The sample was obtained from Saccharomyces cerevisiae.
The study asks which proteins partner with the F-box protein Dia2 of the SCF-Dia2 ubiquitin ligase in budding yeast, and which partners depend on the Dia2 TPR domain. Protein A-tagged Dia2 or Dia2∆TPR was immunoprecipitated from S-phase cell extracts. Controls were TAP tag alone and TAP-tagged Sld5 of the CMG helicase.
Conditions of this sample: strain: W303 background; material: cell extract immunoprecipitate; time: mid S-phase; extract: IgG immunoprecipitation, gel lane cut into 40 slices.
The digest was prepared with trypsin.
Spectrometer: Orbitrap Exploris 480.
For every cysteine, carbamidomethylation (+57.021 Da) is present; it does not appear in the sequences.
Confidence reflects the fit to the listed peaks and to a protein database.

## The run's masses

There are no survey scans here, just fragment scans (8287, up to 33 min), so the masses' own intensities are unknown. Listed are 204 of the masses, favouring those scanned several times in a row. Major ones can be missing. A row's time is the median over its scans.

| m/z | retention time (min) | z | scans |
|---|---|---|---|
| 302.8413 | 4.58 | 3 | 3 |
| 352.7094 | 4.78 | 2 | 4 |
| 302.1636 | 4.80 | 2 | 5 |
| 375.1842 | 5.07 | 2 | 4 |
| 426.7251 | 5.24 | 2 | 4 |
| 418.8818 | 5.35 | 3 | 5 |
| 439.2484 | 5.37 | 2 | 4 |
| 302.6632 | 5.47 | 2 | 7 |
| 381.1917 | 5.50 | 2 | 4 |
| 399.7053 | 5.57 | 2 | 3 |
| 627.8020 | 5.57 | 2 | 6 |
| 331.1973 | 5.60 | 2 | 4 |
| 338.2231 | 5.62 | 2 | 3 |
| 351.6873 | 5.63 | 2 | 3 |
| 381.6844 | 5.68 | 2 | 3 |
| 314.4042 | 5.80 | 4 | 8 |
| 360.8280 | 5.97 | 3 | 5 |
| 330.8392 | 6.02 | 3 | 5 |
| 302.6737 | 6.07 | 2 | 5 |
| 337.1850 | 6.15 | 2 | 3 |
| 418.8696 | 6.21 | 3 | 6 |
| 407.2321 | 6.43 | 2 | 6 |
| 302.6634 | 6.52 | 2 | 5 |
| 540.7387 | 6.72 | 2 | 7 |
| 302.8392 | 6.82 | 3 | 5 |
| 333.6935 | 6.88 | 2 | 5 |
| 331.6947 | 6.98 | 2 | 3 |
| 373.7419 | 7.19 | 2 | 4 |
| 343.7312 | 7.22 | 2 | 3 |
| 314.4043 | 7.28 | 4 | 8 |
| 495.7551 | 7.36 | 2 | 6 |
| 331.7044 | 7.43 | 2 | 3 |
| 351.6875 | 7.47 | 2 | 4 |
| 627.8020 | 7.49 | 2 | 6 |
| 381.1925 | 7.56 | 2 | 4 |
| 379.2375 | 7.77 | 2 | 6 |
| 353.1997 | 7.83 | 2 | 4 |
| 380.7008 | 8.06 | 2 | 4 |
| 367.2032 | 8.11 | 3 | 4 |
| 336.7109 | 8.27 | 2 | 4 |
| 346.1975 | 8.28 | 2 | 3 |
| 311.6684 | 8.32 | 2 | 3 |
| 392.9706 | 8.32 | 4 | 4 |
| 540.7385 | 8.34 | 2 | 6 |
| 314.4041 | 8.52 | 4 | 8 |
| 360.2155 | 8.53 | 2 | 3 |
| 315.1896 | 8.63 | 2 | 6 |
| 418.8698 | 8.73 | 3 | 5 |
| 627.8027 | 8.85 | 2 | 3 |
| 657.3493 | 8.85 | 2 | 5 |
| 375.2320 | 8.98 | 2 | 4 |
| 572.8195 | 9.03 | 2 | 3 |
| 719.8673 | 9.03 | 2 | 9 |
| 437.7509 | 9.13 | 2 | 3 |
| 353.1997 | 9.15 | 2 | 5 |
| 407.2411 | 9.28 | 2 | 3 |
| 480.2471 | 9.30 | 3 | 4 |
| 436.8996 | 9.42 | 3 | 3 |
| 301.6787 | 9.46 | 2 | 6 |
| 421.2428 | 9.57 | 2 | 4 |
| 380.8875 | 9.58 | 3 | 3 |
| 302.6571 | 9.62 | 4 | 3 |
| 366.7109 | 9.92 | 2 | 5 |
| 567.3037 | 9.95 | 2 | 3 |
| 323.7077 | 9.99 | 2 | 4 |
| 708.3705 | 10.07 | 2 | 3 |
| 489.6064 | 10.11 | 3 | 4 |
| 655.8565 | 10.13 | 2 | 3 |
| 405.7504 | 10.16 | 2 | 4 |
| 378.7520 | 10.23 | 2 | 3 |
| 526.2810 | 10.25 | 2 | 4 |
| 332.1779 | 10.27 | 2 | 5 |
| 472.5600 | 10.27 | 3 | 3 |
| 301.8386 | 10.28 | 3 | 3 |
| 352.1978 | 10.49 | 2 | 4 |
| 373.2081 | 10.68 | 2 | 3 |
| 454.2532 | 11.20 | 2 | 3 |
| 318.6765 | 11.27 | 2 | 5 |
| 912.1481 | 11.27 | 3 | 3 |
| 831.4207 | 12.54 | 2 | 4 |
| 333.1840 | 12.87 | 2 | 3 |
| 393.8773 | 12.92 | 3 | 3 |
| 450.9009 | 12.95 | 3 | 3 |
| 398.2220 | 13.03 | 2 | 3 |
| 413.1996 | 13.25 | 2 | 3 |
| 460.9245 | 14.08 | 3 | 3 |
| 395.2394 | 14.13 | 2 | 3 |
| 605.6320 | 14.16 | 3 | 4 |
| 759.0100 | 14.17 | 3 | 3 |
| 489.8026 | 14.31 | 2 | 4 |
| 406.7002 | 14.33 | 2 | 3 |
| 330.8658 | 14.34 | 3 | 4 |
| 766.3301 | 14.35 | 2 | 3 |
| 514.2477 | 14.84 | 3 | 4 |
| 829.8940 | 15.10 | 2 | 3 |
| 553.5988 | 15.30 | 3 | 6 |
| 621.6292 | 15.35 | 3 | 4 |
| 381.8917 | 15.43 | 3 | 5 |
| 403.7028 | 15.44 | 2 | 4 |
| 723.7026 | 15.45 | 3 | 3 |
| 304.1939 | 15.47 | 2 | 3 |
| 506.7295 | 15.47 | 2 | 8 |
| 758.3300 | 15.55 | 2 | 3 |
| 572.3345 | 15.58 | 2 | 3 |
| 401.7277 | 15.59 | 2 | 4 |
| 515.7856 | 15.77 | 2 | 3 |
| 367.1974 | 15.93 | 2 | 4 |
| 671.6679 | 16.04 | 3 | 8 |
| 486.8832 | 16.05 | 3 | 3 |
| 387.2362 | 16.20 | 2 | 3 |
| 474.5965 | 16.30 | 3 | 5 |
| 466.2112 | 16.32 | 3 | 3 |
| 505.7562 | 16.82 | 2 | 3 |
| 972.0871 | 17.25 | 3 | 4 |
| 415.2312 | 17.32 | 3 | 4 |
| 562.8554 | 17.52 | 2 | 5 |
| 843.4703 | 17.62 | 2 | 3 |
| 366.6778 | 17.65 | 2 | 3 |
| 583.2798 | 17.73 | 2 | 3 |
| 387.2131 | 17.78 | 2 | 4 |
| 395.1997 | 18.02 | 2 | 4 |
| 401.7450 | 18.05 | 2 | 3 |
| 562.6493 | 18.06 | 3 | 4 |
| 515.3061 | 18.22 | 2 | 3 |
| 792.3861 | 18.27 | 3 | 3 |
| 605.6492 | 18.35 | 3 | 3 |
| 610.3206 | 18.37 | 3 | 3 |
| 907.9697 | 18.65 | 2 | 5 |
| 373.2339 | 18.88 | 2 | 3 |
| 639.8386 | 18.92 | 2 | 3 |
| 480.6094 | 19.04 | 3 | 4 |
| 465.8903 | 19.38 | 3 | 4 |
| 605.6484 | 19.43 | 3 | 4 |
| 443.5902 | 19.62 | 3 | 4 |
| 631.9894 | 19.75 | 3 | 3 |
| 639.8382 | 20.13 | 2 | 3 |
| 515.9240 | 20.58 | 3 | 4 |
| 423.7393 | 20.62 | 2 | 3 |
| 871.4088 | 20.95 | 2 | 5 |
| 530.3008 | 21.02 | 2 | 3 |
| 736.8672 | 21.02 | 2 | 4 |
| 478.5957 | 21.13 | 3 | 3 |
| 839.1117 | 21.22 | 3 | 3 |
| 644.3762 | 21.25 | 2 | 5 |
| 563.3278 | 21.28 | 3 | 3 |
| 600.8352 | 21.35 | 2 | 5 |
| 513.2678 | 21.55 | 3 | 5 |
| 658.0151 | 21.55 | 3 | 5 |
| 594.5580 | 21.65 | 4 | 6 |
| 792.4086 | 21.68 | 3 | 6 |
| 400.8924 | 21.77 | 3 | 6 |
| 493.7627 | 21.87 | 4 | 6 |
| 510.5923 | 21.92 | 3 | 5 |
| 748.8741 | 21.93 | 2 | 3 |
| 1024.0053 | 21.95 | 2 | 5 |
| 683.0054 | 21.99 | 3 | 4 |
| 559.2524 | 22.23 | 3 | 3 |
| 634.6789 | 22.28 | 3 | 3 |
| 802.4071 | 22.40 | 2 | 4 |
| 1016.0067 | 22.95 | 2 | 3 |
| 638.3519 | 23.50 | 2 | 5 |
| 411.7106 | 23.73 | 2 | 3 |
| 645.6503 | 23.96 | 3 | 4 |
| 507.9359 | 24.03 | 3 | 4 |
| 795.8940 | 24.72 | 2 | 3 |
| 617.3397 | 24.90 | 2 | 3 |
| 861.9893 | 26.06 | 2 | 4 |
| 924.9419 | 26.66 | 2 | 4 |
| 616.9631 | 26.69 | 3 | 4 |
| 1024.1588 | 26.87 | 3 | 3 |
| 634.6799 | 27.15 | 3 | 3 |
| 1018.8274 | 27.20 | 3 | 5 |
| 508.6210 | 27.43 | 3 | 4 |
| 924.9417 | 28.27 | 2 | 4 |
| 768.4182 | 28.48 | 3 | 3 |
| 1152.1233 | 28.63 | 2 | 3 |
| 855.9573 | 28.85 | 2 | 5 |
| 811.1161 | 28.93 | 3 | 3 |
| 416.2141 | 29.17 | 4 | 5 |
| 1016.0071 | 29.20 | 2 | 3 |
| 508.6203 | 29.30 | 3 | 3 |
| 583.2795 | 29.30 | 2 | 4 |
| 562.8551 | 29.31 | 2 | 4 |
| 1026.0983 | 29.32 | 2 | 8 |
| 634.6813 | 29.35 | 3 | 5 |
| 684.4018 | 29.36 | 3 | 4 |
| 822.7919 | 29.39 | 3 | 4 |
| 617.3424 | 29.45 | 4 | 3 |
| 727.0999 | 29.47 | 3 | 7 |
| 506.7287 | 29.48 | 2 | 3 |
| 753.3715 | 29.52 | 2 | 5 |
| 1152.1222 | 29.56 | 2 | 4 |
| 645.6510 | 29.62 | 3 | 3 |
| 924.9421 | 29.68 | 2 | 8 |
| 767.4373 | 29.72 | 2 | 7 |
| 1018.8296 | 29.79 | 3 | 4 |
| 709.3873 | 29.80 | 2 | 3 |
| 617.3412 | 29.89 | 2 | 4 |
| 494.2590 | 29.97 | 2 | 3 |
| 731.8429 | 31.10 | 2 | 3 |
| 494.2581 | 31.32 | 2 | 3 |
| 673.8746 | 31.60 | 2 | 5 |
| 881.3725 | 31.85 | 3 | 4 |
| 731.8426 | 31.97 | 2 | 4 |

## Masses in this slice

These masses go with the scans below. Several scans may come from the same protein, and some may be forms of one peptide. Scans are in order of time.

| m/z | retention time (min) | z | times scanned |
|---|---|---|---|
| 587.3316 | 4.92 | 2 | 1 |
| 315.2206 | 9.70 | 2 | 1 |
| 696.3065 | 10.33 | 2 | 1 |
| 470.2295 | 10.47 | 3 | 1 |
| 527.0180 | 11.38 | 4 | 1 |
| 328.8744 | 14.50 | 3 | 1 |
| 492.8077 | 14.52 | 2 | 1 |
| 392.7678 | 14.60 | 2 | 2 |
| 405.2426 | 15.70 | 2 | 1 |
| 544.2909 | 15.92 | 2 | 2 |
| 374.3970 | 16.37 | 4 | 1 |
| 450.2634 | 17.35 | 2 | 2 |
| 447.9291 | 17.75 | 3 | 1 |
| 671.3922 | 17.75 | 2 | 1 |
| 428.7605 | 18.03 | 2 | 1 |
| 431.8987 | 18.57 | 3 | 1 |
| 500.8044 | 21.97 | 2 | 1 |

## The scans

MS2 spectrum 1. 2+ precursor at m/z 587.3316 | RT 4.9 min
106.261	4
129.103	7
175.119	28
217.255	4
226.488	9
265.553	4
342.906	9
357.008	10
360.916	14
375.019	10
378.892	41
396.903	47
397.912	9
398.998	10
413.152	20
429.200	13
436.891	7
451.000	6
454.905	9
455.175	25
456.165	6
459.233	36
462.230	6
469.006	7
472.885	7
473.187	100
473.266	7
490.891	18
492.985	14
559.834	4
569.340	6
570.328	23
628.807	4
Best hit: unassigned

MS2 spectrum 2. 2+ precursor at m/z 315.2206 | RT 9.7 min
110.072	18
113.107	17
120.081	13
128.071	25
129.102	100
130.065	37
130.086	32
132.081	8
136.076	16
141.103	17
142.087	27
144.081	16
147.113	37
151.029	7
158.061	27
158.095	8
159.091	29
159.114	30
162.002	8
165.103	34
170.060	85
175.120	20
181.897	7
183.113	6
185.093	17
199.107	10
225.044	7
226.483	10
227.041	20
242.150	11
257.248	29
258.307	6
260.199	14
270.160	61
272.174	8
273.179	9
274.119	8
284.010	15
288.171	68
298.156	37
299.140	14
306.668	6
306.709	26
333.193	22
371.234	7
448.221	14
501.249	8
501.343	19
Best hit: unknown

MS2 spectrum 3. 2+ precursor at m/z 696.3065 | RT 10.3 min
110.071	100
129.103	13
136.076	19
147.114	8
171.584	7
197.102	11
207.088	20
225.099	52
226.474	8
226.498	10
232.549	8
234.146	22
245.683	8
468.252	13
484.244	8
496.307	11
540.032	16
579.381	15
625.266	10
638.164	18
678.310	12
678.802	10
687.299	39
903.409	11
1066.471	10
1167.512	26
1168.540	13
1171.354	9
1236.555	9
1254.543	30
Best hit: HSTYSSSASSYSK
P(correct): 0.99
Source protein: Serine/threonine-protein kinase KIN4 (KIN4, Q01919)
Peak identities:
y1	147.114
y2	234.146
y4	484.244
y9	903.409
y10	1066.471
y11	1167.512
y12	1254.543
b2	225.099
y1-18	129.103
y12-18	1236.555
b2-18	207.088
a2	197.102
prec-18(2+)	687.299
Imm-H	110.071
Imm-Y	136.076

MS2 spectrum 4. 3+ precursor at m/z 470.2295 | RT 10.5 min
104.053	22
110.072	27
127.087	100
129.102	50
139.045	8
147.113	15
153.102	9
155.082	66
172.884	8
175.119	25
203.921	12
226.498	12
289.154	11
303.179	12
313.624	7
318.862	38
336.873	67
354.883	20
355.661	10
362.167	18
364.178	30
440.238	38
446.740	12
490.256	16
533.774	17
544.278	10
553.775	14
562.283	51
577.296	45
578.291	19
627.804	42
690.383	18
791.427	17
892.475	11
Best hit: GPMGSSTTLHHQR
P(correct): 0.99
Source protein: Target of rapamycin complex 1 subunit TCO89 (TCO89, Q08921)
Peak identities:
y1	175.119
y2	303.179
y3	440.238
y4	577.296
y4(2+)	289.154
y5	690.383
y6	791.427
y7	892.475
y7(2+)	446.740
y8(2+)	490.256
y9(2+)	533.774
y10(2+)	562.283
y11(2+)	627.804
b2	155.082
y10-17(2+)	553.775
a2	127.087
Imm-M	104.053
Imm-H	110.072

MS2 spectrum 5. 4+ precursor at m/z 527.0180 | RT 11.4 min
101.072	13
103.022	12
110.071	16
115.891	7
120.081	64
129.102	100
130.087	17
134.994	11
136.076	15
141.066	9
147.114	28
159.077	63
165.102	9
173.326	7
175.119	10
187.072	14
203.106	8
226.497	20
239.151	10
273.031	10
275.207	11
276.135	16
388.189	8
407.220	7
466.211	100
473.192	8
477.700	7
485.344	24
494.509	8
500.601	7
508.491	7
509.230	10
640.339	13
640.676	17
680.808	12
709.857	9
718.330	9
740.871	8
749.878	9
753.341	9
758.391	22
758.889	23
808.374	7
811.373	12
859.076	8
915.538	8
Best hit: DAFQKPHDNHSTQNPLKK
P(correct): 0.90
Source protein: AP-3 complex subunit delta (APL5, Q08951)
Peak identities:
y1	147.114
y2	275.207
y4	485.344
y8	915.538
y12(2+)	709.857
y13(2+)	758.391
y16(3+)	640.339
b2	187.072
y1-18	129.102
y1-17	130.087
y13-17(2+)	749.878
b12-18(2+)	680.808
a2	159.077
Imm-Q	101.072
Imm-H	110.071
Imm-F	120.081
y16(3+) 13C	640.676
y13(2+) 13C	758.889

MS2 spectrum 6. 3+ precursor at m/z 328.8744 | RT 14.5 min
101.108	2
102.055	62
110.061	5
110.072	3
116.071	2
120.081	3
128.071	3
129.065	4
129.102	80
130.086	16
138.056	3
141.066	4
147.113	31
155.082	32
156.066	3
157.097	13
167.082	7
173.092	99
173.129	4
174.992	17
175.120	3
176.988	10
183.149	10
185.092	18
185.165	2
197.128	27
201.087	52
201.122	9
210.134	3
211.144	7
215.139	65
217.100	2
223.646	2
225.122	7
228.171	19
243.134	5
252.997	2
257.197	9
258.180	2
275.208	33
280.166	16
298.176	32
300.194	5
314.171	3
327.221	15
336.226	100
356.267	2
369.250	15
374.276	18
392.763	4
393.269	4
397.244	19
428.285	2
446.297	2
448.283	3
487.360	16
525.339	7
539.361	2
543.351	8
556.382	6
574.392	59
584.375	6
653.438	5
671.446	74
Best hit: AELPSLVKK
P(correct): 0.99
Source protein: DNA polymerase alpha-binding protein (CTF4, Q01454)
Peak identities:
y1	147.113
y2	275.208
y3	374.276
y4	487.360
y5	574.392
y6	671.446
y6(2+)	336.226
b2	201.087
b3	314.171
y1-18	129.102
y1-17	130.086
y2-18	257.197
y2-17	258.180
y3-18	356.267
y5-18	556.382
y6-18	653.438
y6-18(2+)	327.221
y8-18(2+)	448.283
a2	173.092
internal PS-28	157.097
internal PS-18	167.082
internal SL-28	173.129
internal LP-28	183.149
internal PS	185.092
internal SL	201.122
internal LP	211.144
internal EL-28	215.139
internal EL-18	225.122
internal VK	228.171
internal EL	243.134
internal LPS-18	280.166
internal LPS	298.176
internal SLV	300.194
internal PSLV	397.244
internal SLVK	428.285
internal PSLVK	525.339
Imm-K	101.108
Imm-E	102.055

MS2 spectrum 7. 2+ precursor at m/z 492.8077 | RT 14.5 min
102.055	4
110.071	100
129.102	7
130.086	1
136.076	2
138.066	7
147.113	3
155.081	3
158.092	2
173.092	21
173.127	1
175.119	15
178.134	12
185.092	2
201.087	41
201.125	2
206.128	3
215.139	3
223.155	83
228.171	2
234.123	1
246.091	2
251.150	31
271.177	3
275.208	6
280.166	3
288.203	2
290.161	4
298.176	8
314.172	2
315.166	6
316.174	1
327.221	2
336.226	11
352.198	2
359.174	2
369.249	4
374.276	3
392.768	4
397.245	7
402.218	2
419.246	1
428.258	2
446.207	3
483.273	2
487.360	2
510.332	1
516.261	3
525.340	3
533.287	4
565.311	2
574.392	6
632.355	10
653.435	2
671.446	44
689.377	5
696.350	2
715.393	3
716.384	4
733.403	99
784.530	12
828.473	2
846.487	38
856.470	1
The same neutral mass as scan 6, in a different charge state and at about the same time. Recurring here: scan 6's b3, y1, y2, y3, y4, y5, y6 and y6(2+).
Best hit: AELPSLVKK
P(correct): 0.99
Source protein: DNA polymerase alpha-binding protein (CTF4, Q01454)
Peak identities:
y1	147.113
y2	275.208
y3	374.276
y4	487.360
y5	574.392
y6	671.446
y6(2+)	336.226
y7	784.530
y7(2+)	392.768
b2	201.087
b3	314.172
y1-18	129.102
y1-17	130.086
y6-18	653.435
y6-18(2+)	327.221
a2	173.092
internal LPS-18	280.166
internal LPS	298.176
internal PSLV	397.245
internal PSLVK	525.340
Imm-E	102.055

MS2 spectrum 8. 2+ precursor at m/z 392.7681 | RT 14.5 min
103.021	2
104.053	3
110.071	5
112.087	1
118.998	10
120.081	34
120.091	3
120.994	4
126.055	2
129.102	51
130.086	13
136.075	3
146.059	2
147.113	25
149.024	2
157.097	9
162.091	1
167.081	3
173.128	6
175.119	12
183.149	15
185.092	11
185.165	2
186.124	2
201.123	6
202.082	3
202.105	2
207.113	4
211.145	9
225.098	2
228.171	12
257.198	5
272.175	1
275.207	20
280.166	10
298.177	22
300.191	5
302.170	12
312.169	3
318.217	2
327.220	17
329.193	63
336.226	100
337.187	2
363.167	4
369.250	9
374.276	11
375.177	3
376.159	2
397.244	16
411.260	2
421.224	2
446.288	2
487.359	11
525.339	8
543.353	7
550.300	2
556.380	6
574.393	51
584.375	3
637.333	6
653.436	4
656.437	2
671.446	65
Compared with scan 7, the neutral mass is about 200.08 Da lighter. The peaks in common include scan 7's y1, y2, y3, y4, y5, y6 and y6(2+).
Best hit: LPSLVKK
P(correct): 0.99
Source protein: DNA polymerase alpha-binding protein (CTF4, Q01454)
Peak identities:
y1	147.113
y2	275.207
y3	374.276
y4	487.359
y5	574.393
y6	671.446
y6(2+)	336.226
b2	211.145
b3	298.177
b4	411.260
y1-18	129.102
y1-17	130.086
y2-18	257.198
y5-18	556.380
y6-18	653.436
y6-18(2+)	327.220
b3-18	280.166
a2	183.149
internal PS-28	157.097
internal PS-18	167.081
internal SL-28	173.128
internal PS	185.092
internal SL	201.123
internal VK	228.171
internal SLV	300.191
internal PSLV	397.244
internal PSLVK	525.339

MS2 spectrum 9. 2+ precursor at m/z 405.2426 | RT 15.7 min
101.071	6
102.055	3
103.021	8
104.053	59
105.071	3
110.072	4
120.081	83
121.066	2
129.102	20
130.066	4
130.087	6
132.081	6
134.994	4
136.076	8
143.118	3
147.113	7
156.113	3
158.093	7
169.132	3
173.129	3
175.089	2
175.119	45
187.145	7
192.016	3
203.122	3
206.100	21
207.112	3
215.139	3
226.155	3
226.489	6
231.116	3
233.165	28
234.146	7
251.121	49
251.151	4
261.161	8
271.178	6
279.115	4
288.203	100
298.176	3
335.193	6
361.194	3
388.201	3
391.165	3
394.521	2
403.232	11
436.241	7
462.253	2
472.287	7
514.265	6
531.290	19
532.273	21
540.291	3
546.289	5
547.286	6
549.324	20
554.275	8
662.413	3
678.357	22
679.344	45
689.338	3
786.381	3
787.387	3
Best hit: FILTTSK
P(correct): 0.99
Source protein: Periodic tryptophan protein 2 (PWP2, P25635)
Peak identities:
y1	147.113
y2	234.146
y3	335.193
y4	436.241
y5	549.324
y6	662.413
b2	261.161
y1-18	129.102
y1-17	130.087
a2	233.165
Imm-F	120.081

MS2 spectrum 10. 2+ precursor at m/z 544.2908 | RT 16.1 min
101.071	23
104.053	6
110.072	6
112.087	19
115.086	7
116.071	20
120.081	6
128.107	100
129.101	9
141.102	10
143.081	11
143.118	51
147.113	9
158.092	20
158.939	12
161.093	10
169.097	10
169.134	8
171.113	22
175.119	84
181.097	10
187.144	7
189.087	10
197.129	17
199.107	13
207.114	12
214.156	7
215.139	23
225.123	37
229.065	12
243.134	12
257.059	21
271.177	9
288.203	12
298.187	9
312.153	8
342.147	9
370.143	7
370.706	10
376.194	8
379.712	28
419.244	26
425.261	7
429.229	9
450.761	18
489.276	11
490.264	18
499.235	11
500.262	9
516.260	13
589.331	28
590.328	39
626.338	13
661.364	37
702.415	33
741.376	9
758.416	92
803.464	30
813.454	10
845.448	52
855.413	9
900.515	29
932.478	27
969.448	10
Best hit: unidentified

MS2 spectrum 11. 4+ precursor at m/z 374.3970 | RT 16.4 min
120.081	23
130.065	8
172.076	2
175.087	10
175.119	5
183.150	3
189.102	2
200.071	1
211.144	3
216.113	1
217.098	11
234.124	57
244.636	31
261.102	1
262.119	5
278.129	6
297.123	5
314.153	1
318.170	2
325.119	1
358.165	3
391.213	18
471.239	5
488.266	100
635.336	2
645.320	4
Best hit: no reliable match

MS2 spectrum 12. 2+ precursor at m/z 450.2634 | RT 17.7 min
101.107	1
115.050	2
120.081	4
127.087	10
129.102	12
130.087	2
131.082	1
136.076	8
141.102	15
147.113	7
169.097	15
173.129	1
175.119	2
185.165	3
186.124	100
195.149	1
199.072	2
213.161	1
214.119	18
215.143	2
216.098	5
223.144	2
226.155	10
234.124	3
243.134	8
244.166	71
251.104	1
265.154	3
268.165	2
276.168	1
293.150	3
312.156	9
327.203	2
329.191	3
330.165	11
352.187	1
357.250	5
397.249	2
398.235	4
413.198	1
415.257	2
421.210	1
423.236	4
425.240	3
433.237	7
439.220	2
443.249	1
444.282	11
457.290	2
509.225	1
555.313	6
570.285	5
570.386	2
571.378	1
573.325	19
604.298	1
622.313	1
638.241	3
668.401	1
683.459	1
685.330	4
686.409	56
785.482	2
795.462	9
Best hit: unknown

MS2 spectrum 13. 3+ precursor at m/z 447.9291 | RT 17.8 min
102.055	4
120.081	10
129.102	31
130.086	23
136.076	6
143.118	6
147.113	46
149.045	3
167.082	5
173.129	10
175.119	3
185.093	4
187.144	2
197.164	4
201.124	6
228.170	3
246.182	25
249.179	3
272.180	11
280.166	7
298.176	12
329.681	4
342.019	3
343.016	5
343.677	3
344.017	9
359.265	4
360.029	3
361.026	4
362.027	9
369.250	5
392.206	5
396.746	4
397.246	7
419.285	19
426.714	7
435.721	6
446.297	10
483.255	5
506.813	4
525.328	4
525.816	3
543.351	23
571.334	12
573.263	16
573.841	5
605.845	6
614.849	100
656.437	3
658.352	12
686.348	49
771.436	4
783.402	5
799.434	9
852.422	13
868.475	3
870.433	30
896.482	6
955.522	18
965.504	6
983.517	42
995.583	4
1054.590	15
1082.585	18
Best hit: ISERAELPSLVK
P(correct): 0.99
Source protein: DNA polymerase alpha-binding protein (CTF4, Q01454)
Peak identities:
y1	147.113
y2	246.182
y3	359.265
y4	446.297
y5	543.351
y5(2+)	272.180
y6	656.437
y9(2+)	506.813
y10(2+)	571.334
y11(2+)	614.849
b2	201.124
b6	686.348
b6(2+)	343.677
b7	799.434
b8	896.482
b9	983.517
y1-18	129.102
y1-17	130.086
y2-18	228.170
y9-17	995.583
y11-18(2+)	605.845
b9-18	965.504
b9-18(2+)	483.255
a2	173.129
a6	658.352
a7	771.436
a9	955.522
internal PS-18	167.082
internal PS	185.093
internal LPS-18	280.166
internal LPS	298.176
internal PSLV	397.246
Imm-E	102.055

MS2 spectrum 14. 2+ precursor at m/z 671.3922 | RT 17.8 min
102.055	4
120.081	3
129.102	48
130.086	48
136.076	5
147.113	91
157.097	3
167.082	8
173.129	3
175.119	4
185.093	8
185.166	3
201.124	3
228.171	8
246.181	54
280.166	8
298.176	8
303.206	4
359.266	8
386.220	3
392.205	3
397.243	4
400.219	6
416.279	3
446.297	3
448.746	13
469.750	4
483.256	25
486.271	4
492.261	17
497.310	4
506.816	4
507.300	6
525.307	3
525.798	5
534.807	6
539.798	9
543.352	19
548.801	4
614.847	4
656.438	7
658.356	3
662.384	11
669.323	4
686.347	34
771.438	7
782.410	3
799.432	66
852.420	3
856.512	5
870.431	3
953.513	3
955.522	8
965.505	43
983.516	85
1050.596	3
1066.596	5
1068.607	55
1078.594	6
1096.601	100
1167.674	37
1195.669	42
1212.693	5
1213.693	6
Same neutral mass as scan 13, in a different charge state and at about the same time. Recurring here: scan 13's y1, y2, y3, y4, y5, y6, y9(2+) and y11(2+).
Best hit: ISERAELPSLVK
P(correct): 0.99
Source protein: DNA polymerase alpha-binding protein (CTF4, Q01454)
Peak identities:
y1	147.113
y2	246.181
y3	359.266
y4	446.297
y5	543.352
y6	656.438
y8	856.512
y9(2+)	506.816
y11(2+)	614.847
b2	201.124
b4	486.271
b6	686.347
b7	799.432
b7(2+)	400.219
b8(2+)	448.746
b9	983.516
b9(2+)	492.261
b10	1096.601
b10(2+)	548.801
b11	1195.669
y1-18	129.102
y1-17	130.086
y2-18	228.171
b6-17	669.323
b7-17	782.410
b9-18	965.505
b9-18(2+)	483.256
b10-18	1078.594
b10-18(2+)	539.798
a2	173.129
a6	658.356
a7	771.438
a9	955.522
a10	1068.607
a11	1167.674
prec-18(2+)	662.384
internal PS-28	157.097
internal PS-18	167.082
internal PS	185.093
internal LPS-18	280.166
internal LPS	298.176
internal PSLV	397.243
Imm-E	102.055

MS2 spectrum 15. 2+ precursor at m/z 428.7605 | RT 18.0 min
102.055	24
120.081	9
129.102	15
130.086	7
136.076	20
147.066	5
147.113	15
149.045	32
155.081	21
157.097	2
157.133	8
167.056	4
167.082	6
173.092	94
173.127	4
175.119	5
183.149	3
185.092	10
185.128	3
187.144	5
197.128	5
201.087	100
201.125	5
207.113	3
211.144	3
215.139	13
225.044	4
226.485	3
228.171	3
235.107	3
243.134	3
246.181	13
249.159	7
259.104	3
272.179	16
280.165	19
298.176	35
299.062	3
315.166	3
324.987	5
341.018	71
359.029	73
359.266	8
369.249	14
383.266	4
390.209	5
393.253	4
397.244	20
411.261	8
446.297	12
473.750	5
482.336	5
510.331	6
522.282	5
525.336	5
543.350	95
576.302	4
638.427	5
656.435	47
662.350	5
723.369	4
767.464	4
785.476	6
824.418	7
Relative to scan 7, the neutral mass is about 128.09 Da lighter. The peaks in common include that scan's b2 and y1. Moved by the same mass, divided by the ion's charge: that scan's y3 to 246.181 (y2 here), y4 to 359.266 (y3 here), y5 to 446.297 (y4 here), y6 to 543.350 (y5 here), y6(2+) to 272.179 (y5(2+) here).
Best hit: AELPSLVK
P(correct): 0.99
Source protein: DNA polymerase alpha-binding protein (CTF4, Q01454)
Peak identities:
y1	147.113
y2	246.181
y3	359.266
y4	446.297
y5	543.350
y5(2+)	272.179
y6	656.435
y7	785.476
b2	201.087
y1-18	129.102
y1-17	130.086
y2-18	228.171
y4-17(2+)	215.139
y5-18	525.336
y6-18	638.427
y7-18	767.464
a2	173.092
internal PS-28	157.097
internal PS-18	167.082
internal SL-28	173.127
internal LP-28	183.149
internal PS	185.092
internal SL	201.125
internal LP	211.144
internal EL	243.134
internal LPS-18	280.165
internal LPS	298.176
internal PSLV	397.244
internal LPSL	411.261
Imm-E	102.055

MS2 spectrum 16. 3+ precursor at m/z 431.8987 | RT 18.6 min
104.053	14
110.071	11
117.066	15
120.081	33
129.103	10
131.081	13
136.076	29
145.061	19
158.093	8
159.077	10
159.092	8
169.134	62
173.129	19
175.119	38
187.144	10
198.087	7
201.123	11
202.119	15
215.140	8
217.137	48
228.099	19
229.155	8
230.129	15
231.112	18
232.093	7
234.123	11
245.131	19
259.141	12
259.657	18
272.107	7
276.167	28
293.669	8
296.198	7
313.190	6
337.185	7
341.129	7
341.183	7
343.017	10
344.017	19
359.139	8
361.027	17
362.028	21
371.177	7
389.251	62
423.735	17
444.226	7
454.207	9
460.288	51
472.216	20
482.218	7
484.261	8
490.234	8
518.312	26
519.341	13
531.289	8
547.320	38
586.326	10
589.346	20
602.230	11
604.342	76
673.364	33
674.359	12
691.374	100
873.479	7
Best hit: TISGLNM(ox)TALTR
P(correct): 0.90
Source protein: Target of rapamycin complex 1 subunit TCO89 (TCO89, Q08921)
Peak identities:
y1	175.119
y2	276.167
y3	389.251
y4	460.288
b2	215.140
b6	586.326
y1-17	158.093
y2-17	259.141
b4-18	341.183
a2	187.144
Imm-M	104.053

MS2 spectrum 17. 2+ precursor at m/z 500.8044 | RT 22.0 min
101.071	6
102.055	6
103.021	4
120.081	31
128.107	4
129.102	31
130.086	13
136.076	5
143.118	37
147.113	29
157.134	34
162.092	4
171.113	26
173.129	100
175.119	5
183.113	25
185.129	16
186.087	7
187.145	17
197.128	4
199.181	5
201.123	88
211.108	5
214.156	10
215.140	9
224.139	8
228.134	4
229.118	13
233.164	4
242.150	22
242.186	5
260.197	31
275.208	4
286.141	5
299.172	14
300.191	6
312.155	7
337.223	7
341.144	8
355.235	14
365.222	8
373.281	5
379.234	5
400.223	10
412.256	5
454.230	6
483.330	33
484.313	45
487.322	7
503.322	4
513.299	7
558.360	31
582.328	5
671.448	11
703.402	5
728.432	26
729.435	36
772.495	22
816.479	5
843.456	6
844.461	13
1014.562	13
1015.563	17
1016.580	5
Best hit: EVTIANIIK
P(correct): 0.99
Source protein: AP-3 complex subunit delta (APL5, Q08951)
Peak identities:
y1	147.113
y2	260.197
y3	373.281
y4	487.322
y5	558.360
y6	671.448
y7	772.495
b2	229.118
y1-18	129.102
y1-17	130.086
y2-18	242.186
b2-18	211.108
b3-18	312.155
a1	102.055
a2	201.123
internal IAN	299.172
internal TIAN	400.223
internal IANI	412.256
Apparently also in the isolation window: SLVALGIDPQDLKK, 3+, precursor 499.63. Ions: y2 275.208, b3 300.191, b5 484.313, y4 503.322, y6 728.432, y7 843.456

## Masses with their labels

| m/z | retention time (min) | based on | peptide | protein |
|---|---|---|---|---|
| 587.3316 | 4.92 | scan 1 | unknown | - |
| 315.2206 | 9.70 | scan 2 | unknown | - |
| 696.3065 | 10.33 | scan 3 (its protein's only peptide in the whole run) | HSTYSSSASSYSK | KIN4 (rests on one peptide) |
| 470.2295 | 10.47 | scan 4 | GPMGSSTTLHHQR | TCO89 |
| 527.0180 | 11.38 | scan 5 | DAFQKPHDNHSTQNPLKK | APL5 |
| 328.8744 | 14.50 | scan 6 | AELPSLVKK | CTF4 |
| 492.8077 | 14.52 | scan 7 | AELPSLVKK | CTF4 |
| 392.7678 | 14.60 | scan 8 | LPSLVKK | CTF4 |
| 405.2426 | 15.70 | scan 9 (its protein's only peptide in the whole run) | FILTTSK | PWP2 (rests on one peptide) |
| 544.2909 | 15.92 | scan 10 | unknown | - |
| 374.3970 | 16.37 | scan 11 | unknown | - |
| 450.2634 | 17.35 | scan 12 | unknown | - |
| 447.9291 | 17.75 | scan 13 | ISERAELPSLVK | CTF4 |
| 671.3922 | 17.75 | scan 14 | ISERAELPSLVK | CTF4 |
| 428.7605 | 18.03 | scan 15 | AELPSLVK | CTF4 |
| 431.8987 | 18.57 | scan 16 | TISGLNM(ox)TALTR | TCO89 |
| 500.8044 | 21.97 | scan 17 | EVTIANIIK | APL5 |

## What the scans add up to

- Scans 4 and 16: 2 peptides of Target of rapamycin complex 1 subunit TCO89 (TCO89, Q08921). These scans cover residues 82-93 and 758-770 of its 799 residues.
- Scans 5 and 17: 2 peptides of AP-3 complex subunit delta (APL5, Q08951). These scans cover residues 489-497 and 811-828 of its 932 residues.
- Scans 6, 7, 8, 13, 14 and 15: 4 peptides of DNA polymerase alpha-binding protein (CTF4, Q01454). These scans cover residues 901-913 of its 927 residues.